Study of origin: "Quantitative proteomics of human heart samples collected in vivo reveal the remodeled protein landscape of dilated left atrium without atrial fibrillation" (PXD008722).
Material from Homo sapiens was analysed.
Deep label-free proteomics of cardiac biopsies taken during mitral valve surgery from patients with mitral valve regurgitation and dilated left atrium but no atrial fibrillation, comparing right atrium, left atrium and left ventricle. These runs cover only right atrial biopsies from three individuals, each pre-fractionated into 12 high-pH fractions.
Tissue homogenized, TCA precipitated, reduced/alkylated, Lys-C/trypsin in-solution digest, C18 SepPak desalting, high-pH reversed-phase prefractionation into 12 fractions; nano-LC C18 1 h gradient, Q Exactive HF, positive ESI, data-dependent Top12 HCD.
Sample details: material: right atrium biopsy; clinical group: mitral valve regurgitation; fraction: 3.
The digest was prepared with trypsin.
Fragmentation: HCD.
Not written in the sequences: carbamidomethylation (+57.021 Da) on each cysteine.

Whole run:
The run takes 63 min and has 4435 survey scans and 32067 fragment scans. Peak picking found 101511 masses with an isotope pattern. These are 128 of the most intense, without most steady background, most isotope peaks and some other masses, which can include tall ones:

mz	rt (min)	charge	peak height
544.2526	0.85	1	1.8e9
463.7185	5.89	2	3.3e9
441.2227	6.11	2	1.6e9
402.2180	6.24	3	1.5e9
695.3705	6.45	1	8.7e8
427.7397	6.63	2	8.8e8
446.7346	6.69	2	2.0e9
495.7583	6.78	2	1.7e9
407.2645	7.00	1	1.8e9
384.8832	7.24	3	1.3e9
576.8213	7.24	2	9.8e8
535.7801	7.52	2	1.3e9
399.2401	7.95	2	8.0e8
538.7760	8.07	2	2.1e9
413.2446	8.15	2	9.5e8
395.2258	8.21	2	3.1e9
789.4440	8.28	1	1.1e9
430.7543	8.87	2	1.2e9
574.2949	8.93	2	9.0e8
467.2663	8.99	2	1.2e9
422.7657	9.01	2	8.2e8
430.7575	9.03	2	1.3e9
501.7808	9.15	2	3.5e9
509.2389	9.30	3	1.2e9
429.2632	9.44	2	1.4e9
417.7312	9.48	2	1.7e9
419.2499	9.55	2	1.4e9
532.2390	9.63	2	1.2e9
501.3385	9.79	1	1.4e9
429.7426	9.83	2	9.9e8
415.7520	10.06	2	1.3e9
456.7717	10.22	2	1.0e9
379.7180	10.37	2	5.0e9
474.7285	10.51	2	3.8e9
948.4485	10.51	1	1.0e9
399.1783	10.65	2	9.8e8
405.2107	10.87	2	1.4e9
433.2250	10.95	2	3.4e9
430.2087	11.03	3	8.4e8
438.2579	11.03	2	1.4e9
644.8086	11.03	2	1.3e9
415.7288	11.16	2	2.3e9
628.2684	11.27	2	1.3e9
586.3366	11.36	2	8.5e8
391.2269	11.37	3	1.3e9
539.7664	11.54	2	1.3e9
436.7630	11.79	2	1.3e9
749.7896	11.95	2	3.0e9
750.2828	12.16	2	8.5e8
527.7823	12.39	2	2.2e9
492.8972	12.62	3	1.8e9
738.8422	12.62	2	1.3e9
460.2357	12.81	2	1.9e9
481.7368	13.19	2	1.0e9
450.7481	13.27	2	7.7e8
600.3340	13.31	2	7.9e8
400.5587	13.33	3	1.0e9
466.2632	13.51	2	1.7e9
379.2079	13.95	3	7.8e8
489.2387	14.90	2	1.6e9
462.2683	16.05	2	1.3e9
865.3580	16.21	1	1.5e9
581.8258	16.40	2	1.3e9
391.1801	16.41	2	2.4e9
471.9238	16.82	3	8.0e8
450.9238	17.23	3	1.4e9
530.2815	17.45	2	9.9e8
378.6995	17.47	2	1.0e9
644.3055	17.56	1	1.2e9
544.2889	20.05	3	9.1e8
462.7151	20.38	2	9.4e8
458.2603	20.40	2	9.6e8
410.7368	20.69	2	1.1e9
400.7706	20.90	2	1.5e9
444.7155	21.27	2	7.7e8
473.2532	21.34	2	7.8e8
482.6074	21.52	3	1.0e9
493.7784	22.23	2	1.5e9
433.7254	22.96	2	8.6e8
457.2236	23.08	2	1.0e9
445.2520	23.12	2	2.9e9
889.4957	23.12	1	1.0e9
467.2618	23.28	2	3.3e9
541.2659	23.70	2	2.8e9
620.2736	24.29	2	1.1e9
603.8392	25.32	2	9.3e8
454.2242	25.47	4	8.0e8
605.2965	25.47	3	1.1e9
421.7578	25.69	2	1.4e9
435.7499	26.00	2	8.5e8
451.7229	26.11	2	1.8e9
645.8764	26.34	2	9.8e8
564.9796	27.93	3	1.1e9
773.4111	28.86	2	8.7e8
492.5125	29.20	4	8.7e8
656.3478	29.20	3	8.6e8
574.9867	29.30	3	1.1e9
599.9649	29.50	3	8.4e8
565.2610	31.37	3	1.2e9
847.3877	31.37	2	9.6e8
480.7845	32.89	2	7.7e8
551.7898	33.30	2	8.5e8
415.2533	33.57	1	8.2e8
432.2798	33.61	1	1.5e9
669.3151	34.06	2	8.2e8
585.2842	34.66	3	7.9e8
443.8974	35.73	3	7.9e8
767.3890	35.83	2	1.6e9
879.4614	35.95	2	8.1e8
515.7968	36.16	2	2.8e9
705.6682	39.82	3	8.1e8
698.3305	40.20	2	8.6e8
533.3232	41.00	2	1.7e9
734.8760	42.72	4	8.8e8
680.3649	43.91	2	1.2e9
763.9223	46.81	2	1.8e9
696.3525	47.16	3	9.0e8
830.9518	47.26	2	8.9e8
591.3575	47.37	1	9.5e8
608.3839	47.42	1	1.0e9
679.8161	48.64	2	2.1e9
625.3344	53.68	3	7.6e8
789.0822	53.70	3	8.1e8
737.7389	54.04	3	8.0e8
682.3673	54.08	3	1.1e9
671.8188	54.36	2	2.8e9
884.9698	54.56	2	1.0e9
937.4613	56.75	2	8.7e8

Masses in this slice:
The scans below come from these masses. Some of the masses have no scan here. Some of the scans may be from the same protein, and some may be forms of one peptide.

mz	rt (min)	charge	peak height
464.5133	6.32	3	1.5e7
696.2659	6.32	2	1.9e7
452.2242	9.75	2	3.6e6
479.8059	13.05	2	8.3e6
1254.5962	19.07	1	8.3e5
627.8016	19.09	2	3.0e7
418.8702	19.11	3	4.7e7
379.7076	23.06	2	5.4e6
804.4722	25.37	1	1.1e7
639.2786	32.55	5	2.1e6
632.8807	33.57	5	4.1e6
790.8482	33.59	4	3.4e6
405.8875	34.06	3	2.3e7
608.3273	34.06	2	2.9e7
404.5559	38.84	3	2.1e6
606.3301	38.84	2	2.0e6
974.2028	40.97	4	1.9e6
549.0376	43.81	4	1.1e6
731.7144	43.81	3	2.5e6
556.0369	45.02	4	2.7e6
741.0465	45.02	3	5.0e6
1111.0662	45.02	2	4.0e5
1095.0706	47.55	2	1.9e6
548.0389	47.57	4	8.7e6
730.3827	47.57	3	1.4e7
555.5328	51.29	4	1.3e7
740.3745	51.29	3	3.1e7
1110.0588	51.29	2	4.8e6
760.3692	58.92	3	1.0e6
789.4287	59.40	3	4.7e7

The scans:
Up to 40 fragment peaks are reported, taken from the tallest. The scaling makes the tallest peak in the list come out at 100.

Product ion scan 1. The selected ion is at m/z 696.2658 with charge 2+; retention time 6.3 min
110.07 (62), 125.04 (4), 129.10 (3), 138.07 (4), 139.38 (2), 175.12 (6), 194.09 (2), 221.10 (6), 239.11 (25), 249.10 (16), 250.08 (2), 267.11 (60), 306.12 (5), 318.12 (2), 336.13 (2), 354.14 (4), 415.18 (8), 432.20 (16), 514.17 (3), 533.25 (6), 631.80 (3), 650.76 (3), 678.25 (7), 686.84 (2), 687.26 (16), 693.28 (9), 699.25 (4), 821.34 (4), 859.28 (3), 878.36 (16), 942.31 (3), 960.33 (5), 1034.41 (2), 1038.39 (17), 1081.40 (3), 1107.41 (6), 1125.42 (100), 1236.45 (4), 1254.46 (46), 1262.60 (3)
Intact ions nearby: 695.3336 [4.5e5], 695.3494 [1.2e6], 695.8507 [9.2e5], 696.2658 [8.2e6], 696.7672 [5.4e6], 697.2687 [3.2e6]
Possible sequences:
- HESCGQCTPCR (99%)
Matched peaks:
1125.42 → y9
110.07 → immonium H
267.11 → b2
1254.46 → y10
239.11 → a2
1038.39 → y8
687.26 → prec-H2O++
432.20 → y3
249.10 → b2-H2O
878.36 → y7
693.28 → y5
415.18 → y3-NH3
1107.41 → y9-H2O
533.25 → y4
175.12 → y1
960.33 → b8
354.14 → b3
821.34 → y6
1236.45 → y10-H2O
699.25 → b6
942.31 → b8-H2O
859.28 → b7
514.17 → b4
318.12 → y2-NH3
336.13 → b3-H2O

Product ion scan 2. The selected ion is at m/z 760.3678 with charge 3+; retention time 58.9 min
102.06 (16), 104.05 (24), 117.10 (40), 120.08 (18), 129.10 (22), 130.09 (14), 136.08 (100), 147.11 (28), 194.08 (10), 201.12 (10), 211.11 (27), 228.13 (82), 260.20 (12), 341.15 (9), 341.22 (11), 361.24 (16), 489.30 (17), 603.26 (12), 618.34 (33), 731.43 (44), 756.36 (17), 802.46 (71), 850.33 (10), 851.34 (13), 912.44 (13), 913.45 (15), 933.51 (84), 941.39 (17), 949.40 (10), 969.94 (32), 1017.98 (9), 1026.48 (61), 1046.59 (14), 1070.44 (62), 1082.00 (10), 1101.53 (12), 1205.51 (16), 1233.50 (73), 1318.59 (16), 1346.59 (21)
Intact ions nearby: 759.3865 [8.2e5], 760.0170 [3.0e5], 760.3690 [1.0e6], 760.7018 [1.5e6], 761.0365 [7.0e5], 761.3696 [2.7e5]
Possible sequences:
- VQLSNDFDEYIMAIEQTIK, carrying a sodium ion in place of a proton (+21.982 Da) at an undetermined site (90%)
Matched peaks:
136.08 → immonium Y
933.51 → y8
228.13 → b2
1233.50 → b10
802.46 → y7
1070.44 → b9
1026.48 → y17++
731.43 → y6
618.34 → y5
969.94 → y16++
147.11 → y1
211.11 → b2-NH3
104.05 → immonium M
129.10 → y1-H2O
1346.59 → b11
120.08 → immonium F
489.30 → y4
941.39 → b8
102.06 → immonium E
1318.59 → a11
1205.51 → a10
361.24 → y3
1046.59 → y9
130.09 → y1-NH3
260.20 → y2
341.22 → b3
1082.00 → y18-NH3++
201.12 → internal LS
1017.98 → y17-NH3++

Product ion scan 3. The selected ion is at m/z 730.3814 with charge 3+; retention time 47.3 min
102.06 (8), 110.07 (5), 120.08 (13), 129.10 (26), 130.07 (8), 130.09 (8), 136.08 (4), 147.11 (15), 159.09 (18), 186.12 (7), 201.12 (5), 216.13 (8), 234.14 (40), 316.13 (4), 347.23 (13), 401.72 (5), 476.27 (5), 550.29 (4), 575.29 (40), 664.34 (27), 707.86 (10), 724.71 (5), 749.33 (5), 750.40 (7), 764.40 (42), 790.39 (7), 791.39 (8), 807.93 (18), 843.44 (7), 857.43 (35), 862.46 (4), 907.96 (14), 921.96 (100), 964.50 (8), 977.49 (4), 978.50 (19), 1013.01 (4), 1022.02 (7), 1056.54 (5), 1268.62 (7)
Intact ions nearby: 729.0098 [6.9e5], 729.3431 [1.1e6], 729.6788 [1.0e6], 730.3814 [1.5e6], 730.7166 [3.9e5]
Possible sequences:
- FVRGDARPAEIDSLWEISK (99%)
Matched peaks:
921.96 → b16++
764.40 → b14++
234.14 → y2
575.29 → b5
857.43 → b15++
664.34 → b12++
129.10 → y1-H2O
978.50 → b17++
807.93 → y14++
159.09 → immonium W
147.11 → y1
120.08 → immonium F
347.23 → y3
707.86 → b13++
216.13 → y2-H2O
130.09 → y1-NH3
102.06 → immonium E
1022.02 → b18++
476.27 → y4
724.71 → prec-NH3+++
401.72 → b7++
201.12 → internal SL
1013.01 → b18-H2O++
977.49 → y8
862.46 → y7
550.29 → b10++
316.13 → internal WE

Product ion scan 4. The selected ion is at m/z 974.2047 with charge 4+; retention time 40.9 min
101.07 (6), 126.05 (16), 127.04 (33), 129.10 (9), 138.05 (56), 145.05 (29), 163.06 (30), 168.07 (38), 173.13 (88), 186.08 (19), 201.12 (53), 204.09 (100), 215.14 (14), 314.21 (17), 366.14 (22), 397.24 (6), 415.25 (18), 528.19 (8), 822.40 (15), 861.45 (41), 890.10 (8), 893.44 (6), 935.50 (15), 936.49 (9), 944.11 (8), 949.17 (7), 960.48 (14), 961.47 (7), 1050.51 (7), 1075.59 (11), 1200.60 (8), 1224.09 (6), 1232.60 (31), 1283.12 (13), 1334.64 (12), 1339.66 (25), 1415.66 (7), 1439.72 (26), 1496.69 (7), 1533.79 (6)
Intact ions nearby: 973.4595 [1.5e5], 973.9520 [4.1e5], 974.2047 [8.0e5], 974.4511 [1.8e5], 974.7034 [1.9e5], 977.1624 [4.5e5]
Possible sequences: no reliable match

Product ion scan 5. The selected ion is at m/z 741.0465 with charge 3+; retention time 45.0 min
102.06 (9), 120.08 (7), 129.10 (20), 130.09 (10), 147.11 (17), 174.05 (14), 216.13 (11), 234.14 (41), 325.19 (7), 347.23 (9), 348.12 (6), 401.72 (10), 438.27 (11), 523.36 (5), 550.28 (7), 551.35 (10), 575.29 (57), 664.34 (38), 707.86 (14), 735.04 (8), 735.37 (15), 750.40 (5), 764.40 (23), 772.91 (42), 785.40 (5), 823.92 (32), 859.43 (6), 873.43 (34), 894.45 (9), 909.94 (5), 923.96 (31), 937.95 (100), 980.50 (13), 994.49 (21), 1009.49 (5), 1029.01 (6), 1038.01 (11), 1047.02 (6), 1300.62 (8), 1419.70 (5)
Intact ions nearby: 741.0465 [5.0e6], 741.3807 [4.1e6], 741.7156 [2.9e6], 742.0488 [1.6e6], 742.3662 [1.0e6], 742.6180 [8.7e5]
Against scan 3, the neutral mass is about 32.00 Da heavier. Recurring here: scan 3's b7++, b10++, b12++, b13++, b14++, y1, y2 and y3. Shifted by that mass, divided by the ion's charge: that scan's b15++ to 873.43, b16++ to 937.95, b17++ to 994.49, b18++ to 1038.01, y7 to 894.45.
Possible sequences:
- FVRGDARPAEIDSLW[+31.9898]EISK (90%)
Matched peaks:
937.95 → b16++
575.29 → b5
234.14 → y2
664.34 → b12++
873.43 → b15++
823.92 → y14++
764.40 → b14++
994.49 → b17++
129.10 → y1-H2O
147.11 → y1
735.37 → prec-NH3+++
707.86 → b13++
216.13 → y2-H2O
1038.01 → b18++
130.09 → y1-NH3
401.72 → b7++
894.45 → y7
347.23 → y3
102.06 → immonium E
735.04 → prec-H2O+++
120.08 → immonium F
550.28 → b10++
1029.01 → b18-H2O++
348.12 → internal W[+31.9898]E
785.40 → b7-NH3
1419.70 → y12
1009.49 → y8
909.94 → y16++

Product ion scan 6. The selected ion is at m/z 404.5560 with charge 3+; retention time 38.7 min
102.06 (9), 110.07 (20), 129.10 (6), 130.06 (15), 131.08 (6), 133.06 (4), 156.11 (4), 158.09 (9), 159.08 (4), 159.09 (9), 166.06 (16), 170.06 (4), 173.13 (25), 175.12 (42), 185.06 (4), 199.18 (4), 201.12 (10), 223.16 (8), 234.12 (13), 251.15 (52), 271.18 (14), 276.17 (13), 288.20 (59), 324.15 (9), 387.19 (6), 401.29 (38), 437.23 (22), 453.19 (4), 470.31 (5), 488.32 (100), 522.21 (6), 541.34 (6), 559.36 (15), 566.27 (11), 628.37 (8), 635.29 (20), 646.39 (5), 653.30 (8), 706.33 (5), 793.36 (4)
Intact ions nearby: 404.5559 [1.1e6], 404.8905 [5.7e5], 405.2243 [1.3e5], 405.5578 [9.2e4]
Possible sequences:
- IHWESASLLR (99%)
Matched peaks:
488.32 → y4
288.20 → y2
251.15 → b2
175.12 → y1
401.29 → y3
173.13 → internal SL-CO
437.23 → b3
110.07 → immonium H
635.29 → b5-H2O
559.36 → y5
271.18 → y2-NH3
566.27 → b4
201.12 → internal SL
159.09 → immonium W
158.09 → y1-NH3
102.06 → immonium E
324.15 → internal HW
653.30 → b5
223.16 → a2
628.37 → y6-H2O
131.08 → internal SA-CO
541.34 → y5-H2O
646.39 → y6
706.33 → b6-H2O
470.31 → y4-H2O
453.19 → internal HWE
159.08 → internal SA
793.36 → b7-H2O

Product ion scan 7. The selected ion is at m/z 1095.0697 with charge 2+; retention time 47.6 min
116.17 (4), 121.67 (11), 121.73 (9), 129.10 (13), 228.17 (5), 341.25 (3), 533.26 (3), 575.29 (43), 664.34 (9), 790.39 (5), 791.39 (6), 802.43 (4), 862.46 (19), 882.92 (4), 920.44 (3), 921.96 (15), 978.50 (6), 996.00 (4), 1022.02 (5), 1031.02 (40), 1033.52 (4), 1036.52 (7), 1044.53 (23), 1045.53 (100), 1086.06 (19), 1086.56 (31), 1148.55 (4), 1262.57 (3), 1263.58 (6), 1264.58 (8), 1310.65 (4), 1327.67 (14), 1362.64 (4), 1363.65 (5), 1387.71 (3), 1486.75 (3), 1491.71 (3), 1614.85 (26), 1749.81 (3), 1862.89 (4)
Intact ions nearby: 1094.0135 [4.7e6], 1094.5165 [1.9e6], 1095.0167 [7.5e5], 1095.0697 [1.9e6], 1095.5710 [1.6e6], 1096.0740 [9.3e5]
The same neutral mass as scan 3, in a different charge state and at about the same time. Recurring here: that scan's b5, b12++, b16++, b17++, b18++ and y7.
Possible sequences:
- FVRGDARPAEIDSLWEISK (90%)
Matched peaks:
575.29 → b5
1086.56 → prec-NH3++
1614.85 → y14
1086.06 → prec-H2O++
862.46 → y7
921.96 → b16++
1327.67 → b12
129.10 → y1-H2O
664.34 → b12++
978.50 → b17++
1022.02 → b18++
1310.65 → b12-NH3
802.43 → b7
1387.71 → y12

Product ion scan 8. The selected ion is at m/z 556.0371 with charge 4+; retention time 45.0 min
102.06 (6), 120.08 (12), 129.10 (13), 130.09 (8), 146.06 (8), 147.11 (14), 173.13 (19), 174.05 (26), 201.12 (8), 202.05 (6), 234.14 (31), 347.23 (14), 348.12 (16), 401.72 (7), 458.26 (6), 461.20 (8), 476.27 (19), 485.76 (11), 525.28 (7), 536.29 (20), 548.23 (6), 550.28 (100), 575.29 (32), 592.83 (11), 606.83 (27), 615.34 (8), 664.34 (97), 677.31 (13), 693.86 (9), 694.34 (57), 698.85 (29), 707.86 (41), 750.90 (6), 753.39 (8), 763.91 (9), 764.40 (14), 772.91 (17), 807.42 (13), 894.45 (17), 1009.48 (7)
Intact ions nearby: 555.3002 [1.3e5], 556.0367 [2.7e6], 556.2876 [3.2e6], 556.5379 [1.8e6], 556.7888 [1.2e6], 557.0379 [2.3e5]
The same neutral mass as scan 5, at another charge and at about the same time. Recurring here: scan 5's b12++, b13++, b14++, y1, y2, y3, y7 and y8.
Possible sequences:
- FVRGDARPAEIDSLW[+31.9898]EISK (90%)
Matched peaks:
550.28 → b10++
664.34 → b12++
694.34 → y5
707.86 → b13++
575.29 → b5
234.14 → y2
698.85 → b13-H2O++
606.83 → b11++
173.13 → internal SL-CO
476.27 → y4
894.45 → y7
348.12 → internal W[+31.9898]E
347.23 → y3
764.40 → b14++
147.11 → y1
129.10 → y1-H2O
807.42 → y6
677.31 → y5-NH3
120.08 → immonium F
485.76 → b9++
461.20 → internal LW[+31.9898]E
201.12 → internal SL
130.09 → y1-NH3
1009.48 → y8
401.72 → b7++
458.26 → y4-H2O
548.23 → internal SLW[+31.9898]E
102.06 → immonium E

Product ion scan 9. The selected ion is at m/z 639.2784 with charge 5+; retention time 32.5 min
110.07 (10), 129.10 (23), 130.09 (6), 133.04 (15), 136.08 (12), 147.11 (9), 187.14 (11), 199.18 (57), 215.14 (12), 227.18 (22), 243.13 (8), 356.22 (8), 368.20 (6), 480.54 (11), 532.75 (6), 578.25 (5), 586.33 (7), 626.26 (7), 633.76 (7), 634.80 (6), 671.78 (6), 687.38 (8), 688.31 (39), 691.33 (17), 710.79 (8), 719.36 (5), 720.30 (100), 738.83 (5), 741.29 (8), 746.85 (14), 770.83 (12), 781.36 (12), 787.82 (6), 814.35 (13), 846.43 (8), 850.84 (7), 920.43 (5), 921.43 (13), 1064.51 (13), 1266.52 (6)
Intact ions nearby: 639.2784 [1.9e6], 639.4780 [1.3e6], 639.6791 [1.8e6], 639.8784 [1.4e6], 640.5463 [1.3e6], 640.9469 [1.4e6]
Possible sequences:
- LIEFYKHESCGQCTPCREGVDW[+31.9898]M[+15.9949]NK (40%)
Matched peaks:
720.30 → y11++
199.18 → a2
688.31 → y11-CH4SO++
129.10 → y1-H2O
227.18 → b2
133.04 → immonium C(cam)
746.85 → b12++
215.14 → internal IE-CO
136.08 → immonium Y
770.83 → y12++
480.54 → y11+++
110.07 → immonium H
147.11 → y1
741.29 → y5
243.13 → internal IE
356.22 → b3
626.26 → y4
850.84 → y13++
130.09 → y1-NH3
671.78 → y10++
738.83 → y12-CH4SO++

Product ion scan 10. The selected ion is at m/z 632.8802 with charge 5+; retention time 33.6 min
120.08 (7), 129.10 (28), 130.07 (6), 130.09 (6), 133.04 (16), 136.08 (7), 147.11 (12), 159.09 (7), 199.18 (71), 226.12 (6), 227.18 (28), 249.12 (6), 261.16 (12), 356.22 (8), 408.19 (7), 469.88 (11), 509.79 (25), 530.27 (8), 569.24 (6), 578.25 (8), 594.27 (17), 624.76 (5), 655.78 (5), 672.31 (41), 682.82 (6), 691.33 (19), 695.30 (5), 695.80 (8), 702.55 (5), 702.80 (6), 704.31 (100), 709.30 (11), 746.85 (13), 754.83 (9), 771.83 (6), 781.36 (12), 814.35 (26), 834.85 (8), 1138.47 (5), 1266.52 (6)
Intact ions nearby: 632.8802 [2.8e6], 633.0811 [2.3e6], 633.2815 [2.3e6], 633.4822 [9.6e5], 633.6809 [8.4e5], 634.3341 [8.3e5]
Possible sequences:
- LIEFYKHESCGQCTPCREGVDWM[+15.9949]NK (99%)
Matched peaks:
704.31 → y11++
199.18 → a2
672.31 → y11-CH4SO++
227.18 → b2
129.10 → y1-H2O
594.27 → y4
133.04 → immonium C(cam)
746.85 → b12++
261.16 → y2
147.11 → y1
469.88 → y11+++
709.30 → y5
754.83 → y12++
356.22 → b3
530.27 → y4-CH4SO
695.80 → y11-NH3++
834.85 → y13++
159.09 → immonium W
408.19 → y3
136.08 → immonium Y
120.08 → immonium F
130.09 → y1-NH3
682.82 → b11++
695.30 → y11-H2O++
655.78 → y10++

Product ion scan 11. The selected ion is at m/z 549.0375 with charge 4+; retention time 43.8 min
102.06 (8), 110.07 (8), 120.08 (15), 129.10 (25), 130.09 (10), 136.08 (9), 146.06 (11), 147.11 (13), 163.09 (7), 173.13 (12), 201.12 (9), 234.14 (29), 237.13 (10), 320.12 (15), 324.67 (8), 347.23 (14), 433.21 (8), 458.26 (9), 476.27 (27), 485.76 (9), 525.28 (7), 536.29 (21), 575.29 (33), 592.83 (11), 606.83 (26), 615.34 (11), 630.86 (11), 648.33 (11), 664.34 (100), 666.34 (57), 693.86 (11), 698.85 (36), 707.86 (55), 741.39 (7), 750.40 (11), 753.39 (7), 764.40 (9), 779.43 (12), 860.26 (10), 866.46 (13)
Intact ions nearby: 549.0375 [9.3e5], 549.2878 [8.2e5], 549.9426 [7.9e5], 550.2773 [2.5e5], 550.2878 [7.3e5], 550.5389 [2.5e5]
Against scan 7, the neutral mass is about 4.00 Da heavier. The peaks in common include scan 7's b5 and b12++. Shifted by that mass: that scan's y7 to 866.46.
Possible sequences:
- FVRGDARPAEIDSLW[+3.9949]EISK (90%)
Matched peaks:
664.34 → b12++
666.34 → y5
707.86 → b13++
698.85 → b13-H2O++
575.29 → b5
234.14 → y2
476.27 → y4
606.83 → b11++
129.10 → y1-H2O
120.08 → immonium F
320.12 → internal W[+3.9949]E
347.23 → y3
147.11 → y1
866.46 → y7
173.13 → internal SL-CO
779.43 → y6
648.33 → y5-H2O
130.09 → y1-NH3
764.40 → b14++
201.12 → internal SL
485.76 → b9++
458.26 → y4-H2O
433.21 → internal LW[+3.9949]E
102.06 → immonium E
324.67 → y5-H2O++

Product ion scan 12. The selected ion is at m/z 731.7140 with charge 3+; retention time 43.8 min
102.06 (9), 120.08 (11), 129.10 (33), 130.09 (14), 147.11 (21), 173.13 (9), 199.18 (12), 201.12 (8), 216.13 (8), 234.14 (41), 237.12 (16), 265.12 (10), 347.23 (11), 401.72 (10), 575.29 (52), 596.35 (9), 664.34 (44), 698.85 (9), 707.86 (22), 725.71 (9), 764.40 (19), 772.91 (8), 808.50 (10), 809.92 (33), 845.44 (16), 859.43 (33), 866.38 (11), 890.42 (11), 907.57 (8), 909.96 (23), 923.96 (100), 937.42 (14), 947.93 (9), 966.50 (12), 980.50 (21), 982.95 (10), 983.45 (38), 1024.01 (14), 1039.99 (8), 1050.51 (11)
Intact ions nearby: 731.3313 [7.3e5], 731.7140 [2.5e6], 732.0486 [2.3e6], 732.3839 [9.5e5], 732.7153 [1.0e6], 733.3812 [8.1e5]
Same neutral mass as scan 11, in a different charge state and at about the same time. Recurring here: scan 11's b5, b12++, b13++, b14++, y1, y2 and y3.
Possible sequences:
- FVRGDARPAEIDSLW[+3.9949]EISK (90%)
Matched peaks:
923.96 → b16++
575.29 → b5
664.34 → b12++
234.14 → y2
809.92 → y14++
129.10 → y1-H2O
859.43 → b15++
707.86 → b13++
147.11 → y1
980.50 → b17++
764.40 → b14++
130.09 → y1-NH3
1024.01 → b18++
120.08 → immonium F
347.23 → y3
401.72 → b7++
725.71 → prec-H2O+++
698.85 → b13-H2O++
102.06 → immonium E
173.13 → internal SL-CO
216.13 → y2-H2O
201.12 → internal SL

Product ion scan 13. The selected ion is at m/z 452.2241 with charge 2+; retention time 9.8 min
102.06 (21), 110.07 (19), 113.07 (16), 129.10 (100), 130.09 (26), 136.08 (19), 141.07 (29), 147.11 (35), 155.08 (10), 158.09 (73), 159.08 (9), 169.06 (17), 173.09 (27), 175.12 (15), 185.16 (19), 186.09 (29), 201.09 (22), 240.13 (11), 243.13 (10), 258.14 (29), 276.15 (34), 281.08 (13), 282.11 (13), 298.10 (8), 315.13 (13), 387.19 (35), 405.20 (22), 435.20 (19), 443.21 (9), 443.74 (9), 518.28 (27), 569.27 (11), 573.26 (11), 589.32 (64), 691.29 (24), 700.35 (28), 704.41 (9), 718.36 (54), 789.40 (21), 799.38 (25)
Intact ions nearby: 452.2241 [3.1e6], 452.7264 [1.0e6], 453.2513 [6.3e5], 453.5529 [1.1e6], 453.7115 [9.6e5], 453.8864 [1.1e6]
Possible sequences:
- NAEALEEK (99%)
Matched peaks:
129.10 → y1-H2O
158.09 → a2
589.32 → y5
718.36 → y6
387.19 → y3-H2O
147.11 → y1
276.15 → y2
186.09 → b2
258.14 → y2-H2O
700.35 → y6-H2O
173.09 → internal AE-CO
518.28 → y4
130.09 → y1-NH3
201.09 → internal AE
405.20 → y3
102.06 → immonium E
789.40 → y7
169.06 → b2-NH3
315.13 → b3
243.13 → internal LE
443.21 → internal EALE
298.10 → b3-NH3

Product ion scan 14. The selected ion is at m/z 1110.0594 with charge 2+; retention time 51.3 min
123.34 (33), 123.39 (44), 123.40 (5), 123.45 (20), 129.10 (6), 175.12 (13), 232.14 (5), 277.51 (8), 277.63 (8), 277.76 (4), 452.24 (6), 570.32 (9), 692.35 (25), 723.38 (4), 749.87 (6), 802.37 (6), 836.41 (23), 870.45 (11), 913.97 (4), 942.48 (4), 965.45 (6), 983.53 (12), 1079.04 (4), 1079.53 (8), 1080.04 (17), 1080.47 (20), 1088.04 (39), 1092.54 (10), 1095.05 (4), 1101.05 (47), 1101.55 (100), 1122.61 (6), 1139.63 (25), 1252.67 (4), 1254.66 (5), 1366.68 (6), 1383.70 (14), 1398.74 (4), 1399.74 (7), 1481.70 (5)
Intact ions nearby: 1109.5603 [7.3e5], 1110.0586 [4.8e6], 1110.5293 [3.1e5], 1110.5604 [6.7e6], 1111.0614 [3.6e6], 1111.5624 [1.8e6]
Possible sequences:
- TSFGSLKDEDRIFTNLYGR (99%)
Matched peaks:
1101.55 → prec-NH3++
1101.05 → prec-H2O++
1139.63 → y9
692.35 → y11++
836.41 → b8
1383.70 → y11
175.12 → y1
983.53 → y8
870.45 → y7
570.32 → y9++
749.87 → y12++
1122.61 → y9-NH3
1366.68 → y11-NH3
965.45 → b9
1254.66 → y10
1481.70 → y12-NH3
232.14 → y2
942.48 → y16++
723.38 → y6
913.97 → y15++

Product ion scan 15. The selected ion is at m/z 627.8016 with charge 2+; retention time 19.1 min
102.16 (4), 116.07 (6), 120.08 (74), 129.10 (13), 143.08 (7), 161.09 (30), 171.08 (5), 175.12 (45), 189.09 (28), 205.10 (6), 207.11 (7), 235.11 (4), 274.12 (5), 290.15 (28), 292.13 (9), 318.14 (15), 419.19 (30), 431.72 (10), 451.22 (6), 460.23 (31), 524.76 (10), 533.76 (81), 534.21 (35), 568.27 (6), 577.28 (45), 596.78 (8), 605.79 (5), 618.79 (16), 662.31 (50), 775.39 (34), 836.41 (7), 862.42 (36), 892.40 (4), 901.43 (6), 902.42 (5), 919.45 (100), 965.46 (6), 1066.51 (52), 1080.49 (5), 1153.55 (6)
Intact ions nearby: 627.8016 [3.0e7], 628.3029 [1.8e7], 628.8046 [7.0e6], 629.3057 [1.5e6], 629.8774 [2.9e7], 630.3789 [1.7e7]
Compared with scan 14, the neutral mass is about 964.52 Da lighter. The peaks in common include that scan's b8, b9 and y1. Moved by the same mass, divided by the ion's charge: that scan's y10 to 290.15 (y2 here), y11 to 419.19 (y3 here), y15++ to 431.72 (y7++ here), y16++ to 460.23 (y8++ here).
Possible sequences:
- TSFGSLKDEDR (99%)
Matched peaks:
919.45 → y8
533.76 → y9++
120.08 → immonium F
1066.51 → y9
662.31 → y5
175.12 → y1
577.28 → y10++
862.42 → y7
534.21 → y4
775.39 → y6
460.23 → y8++
161.09 → a2
419.19 → y3
189.09 → b2
290.15 → y2
618.79 → prec-H2O++
318.14 → b3-H2O
431.72 → y7++
524.76 → y9-H2O++
292.13 → internal SFG
207.11 → internal SF-CO
836.41 → b8
205.10 → internal FG
568.27 → y10-H2O++
901.43 → y8-H2O
965.46 → b9
1153.55 → y10
451.22 → y8-H2O++
171.08 → b2-H2O
902.42 → y8-NH3
274.12 → internal SFG-H2O
1080.49 → b10
235.11 → internal SF

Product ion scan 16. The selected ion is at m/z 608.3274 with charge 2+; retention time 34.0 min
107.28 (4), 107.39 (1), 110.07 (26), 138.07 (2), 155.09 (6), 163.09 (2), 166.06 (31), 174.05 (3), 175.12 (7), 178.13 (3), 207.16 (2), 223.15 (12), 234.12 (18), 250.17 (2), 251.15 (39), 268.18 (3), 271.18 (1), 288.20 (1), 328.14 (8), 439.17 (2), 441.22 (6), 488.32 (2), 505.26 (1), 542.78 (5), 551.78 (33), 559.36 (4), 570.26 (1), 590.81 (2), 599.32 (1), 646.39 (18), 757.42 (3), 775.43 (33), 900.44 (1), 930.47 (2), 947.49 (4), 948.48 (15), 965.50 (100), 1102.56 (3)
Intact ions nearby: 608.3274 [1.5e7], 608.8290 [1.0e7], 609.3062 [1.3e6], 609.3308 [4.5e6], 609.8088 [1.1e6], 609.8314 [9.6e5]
Compared with scan 6, this peptide measures about 3.99 Da heavier. Recurring here: scan 6's b2, y1, y2, y4, y5 and y6. Shifted by that mass: that scan's b3 to 441.22, b4 to 570.26.
Possible sequences:
- IHW[+3.9949]ESASLLR (90%)
Matched peaks:
965.50 → y8
251.15 → b2
775.43 → y7
551.78 → y9++
110.07 → immonium H
646.39 → y6
948.48 → y8-NH3
223.15 → a2
328.14 → internal HW[+3.9949]
175.12 → y1
441.22 → b3
542.78 → y9-H2O++
559.36 → y5
947.49 → y8-H2O
757.42 → y7-H2O
1102.56 → y9
488.32 → y4
271.18 → y2-NH3
570.26 → b4
599.32 → prec-H2O++
288.20 → y2

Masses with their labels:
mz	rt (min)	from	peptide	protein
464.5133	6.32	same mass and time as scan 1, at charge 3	HESCGQCTPCR	NDUFV1
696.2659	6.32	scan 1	HESCGQCTPCR	NDUFV1
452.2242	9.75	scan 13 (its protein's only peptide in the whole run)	NAEALEEK	DIAPH2 (rests on one peptide)
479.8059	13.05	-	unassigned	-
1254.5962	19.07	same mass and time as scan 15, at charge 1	TSFGSLKDEDR	NDUFV1
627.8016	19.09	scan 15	TSFGSLKDEDR	NDUFV1
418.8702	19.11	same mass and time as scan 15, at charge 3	TSFGSLKDEDR	NDUFV1
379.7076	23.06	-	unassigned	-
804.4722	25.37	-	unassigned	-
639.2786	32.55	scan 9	LIEFYKHESCGQCTPCREGVDW[+31.9898]M[+15.9949]NK (only a guess)	NDUFV1, if the peptide is right
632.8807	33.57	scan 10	LIEFYKHESCGQCTPCREGVDWM[+15.9949]NK	NDUFV1
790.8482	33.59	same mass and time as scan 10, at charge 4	LIEFYKHESCGQCTPCREGVDWM[+15.9949]NK	NDUFV1
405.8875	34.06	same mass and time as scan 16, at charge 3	IHW[+3.9949]ESASLLR	C3
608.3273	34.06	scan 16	IHW[+3.9949]ESASLLR	C3
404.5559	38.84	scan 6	IHWESASLLR	C3
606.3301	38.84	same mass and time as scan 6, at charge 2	IHWESASLLR	C3
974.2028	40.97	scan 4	unassigned	-
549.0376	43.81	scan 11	FVRGDARPAEIDSLW[+3.9949]EISK	NDUFV1
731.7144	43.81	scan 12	FVRGDARPAEIDSLW[+3.9949]EISK	NDUFV1
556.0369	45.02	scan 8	FVRGDARPAEIDSLW[+31.9898]EISK	NDUFV1
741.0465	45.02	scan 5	FVRGDARPAEIDSLW[+31.9898]EISK	NDUFV1
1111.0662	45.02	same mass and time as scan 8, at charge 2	FVRGDARPAEIDSLW[+31.9898]EISK	NDUFV1
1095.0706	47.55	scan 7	FVRGDARPAEIDSLWEISK	NDUFV1
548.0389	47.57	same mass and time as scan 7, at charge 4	FVRGDARPAEIDSLWEISK	NDUFV1
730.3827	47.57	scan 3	FVRGDARPAEIDSLWEISK	NDUFV1
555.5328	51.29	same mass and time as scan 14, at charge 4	TSFGSLKDEDRIFTNLYGR	NDUFV1
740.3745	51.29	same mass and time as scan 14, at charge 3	TSFGSLKDEDRIFTNLYGR	NDUFV1
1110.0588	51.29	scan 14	TSFGSLKDEDRIFTNLYGR	NDUFV1
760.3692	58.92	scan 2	VQLSNDFDEYIMAIEQTIK, carrying a sodium ion in place of a proton (+21.982 Da) at an undetermined site	C3
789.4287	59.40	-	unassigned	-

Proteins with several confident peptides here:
- Scans 1, 3, 5, 7, 8, 10, 11, 12, 14 and 15: 5 peptides of NADH dehydrogenase [ubiquinone] flavoprotein 1, mitochondrial (NDUFV1, P49821). These scans cover residues 30-48, 370-394 and 399-417 of its 464 residues. Scan 9 may belong here too.
- Scans 2, 6 and 16: 2 peptides of Complement C3 (C3, P01024). These scans cover residues 1311-1320 and 1552-1570 of its 1663 residues.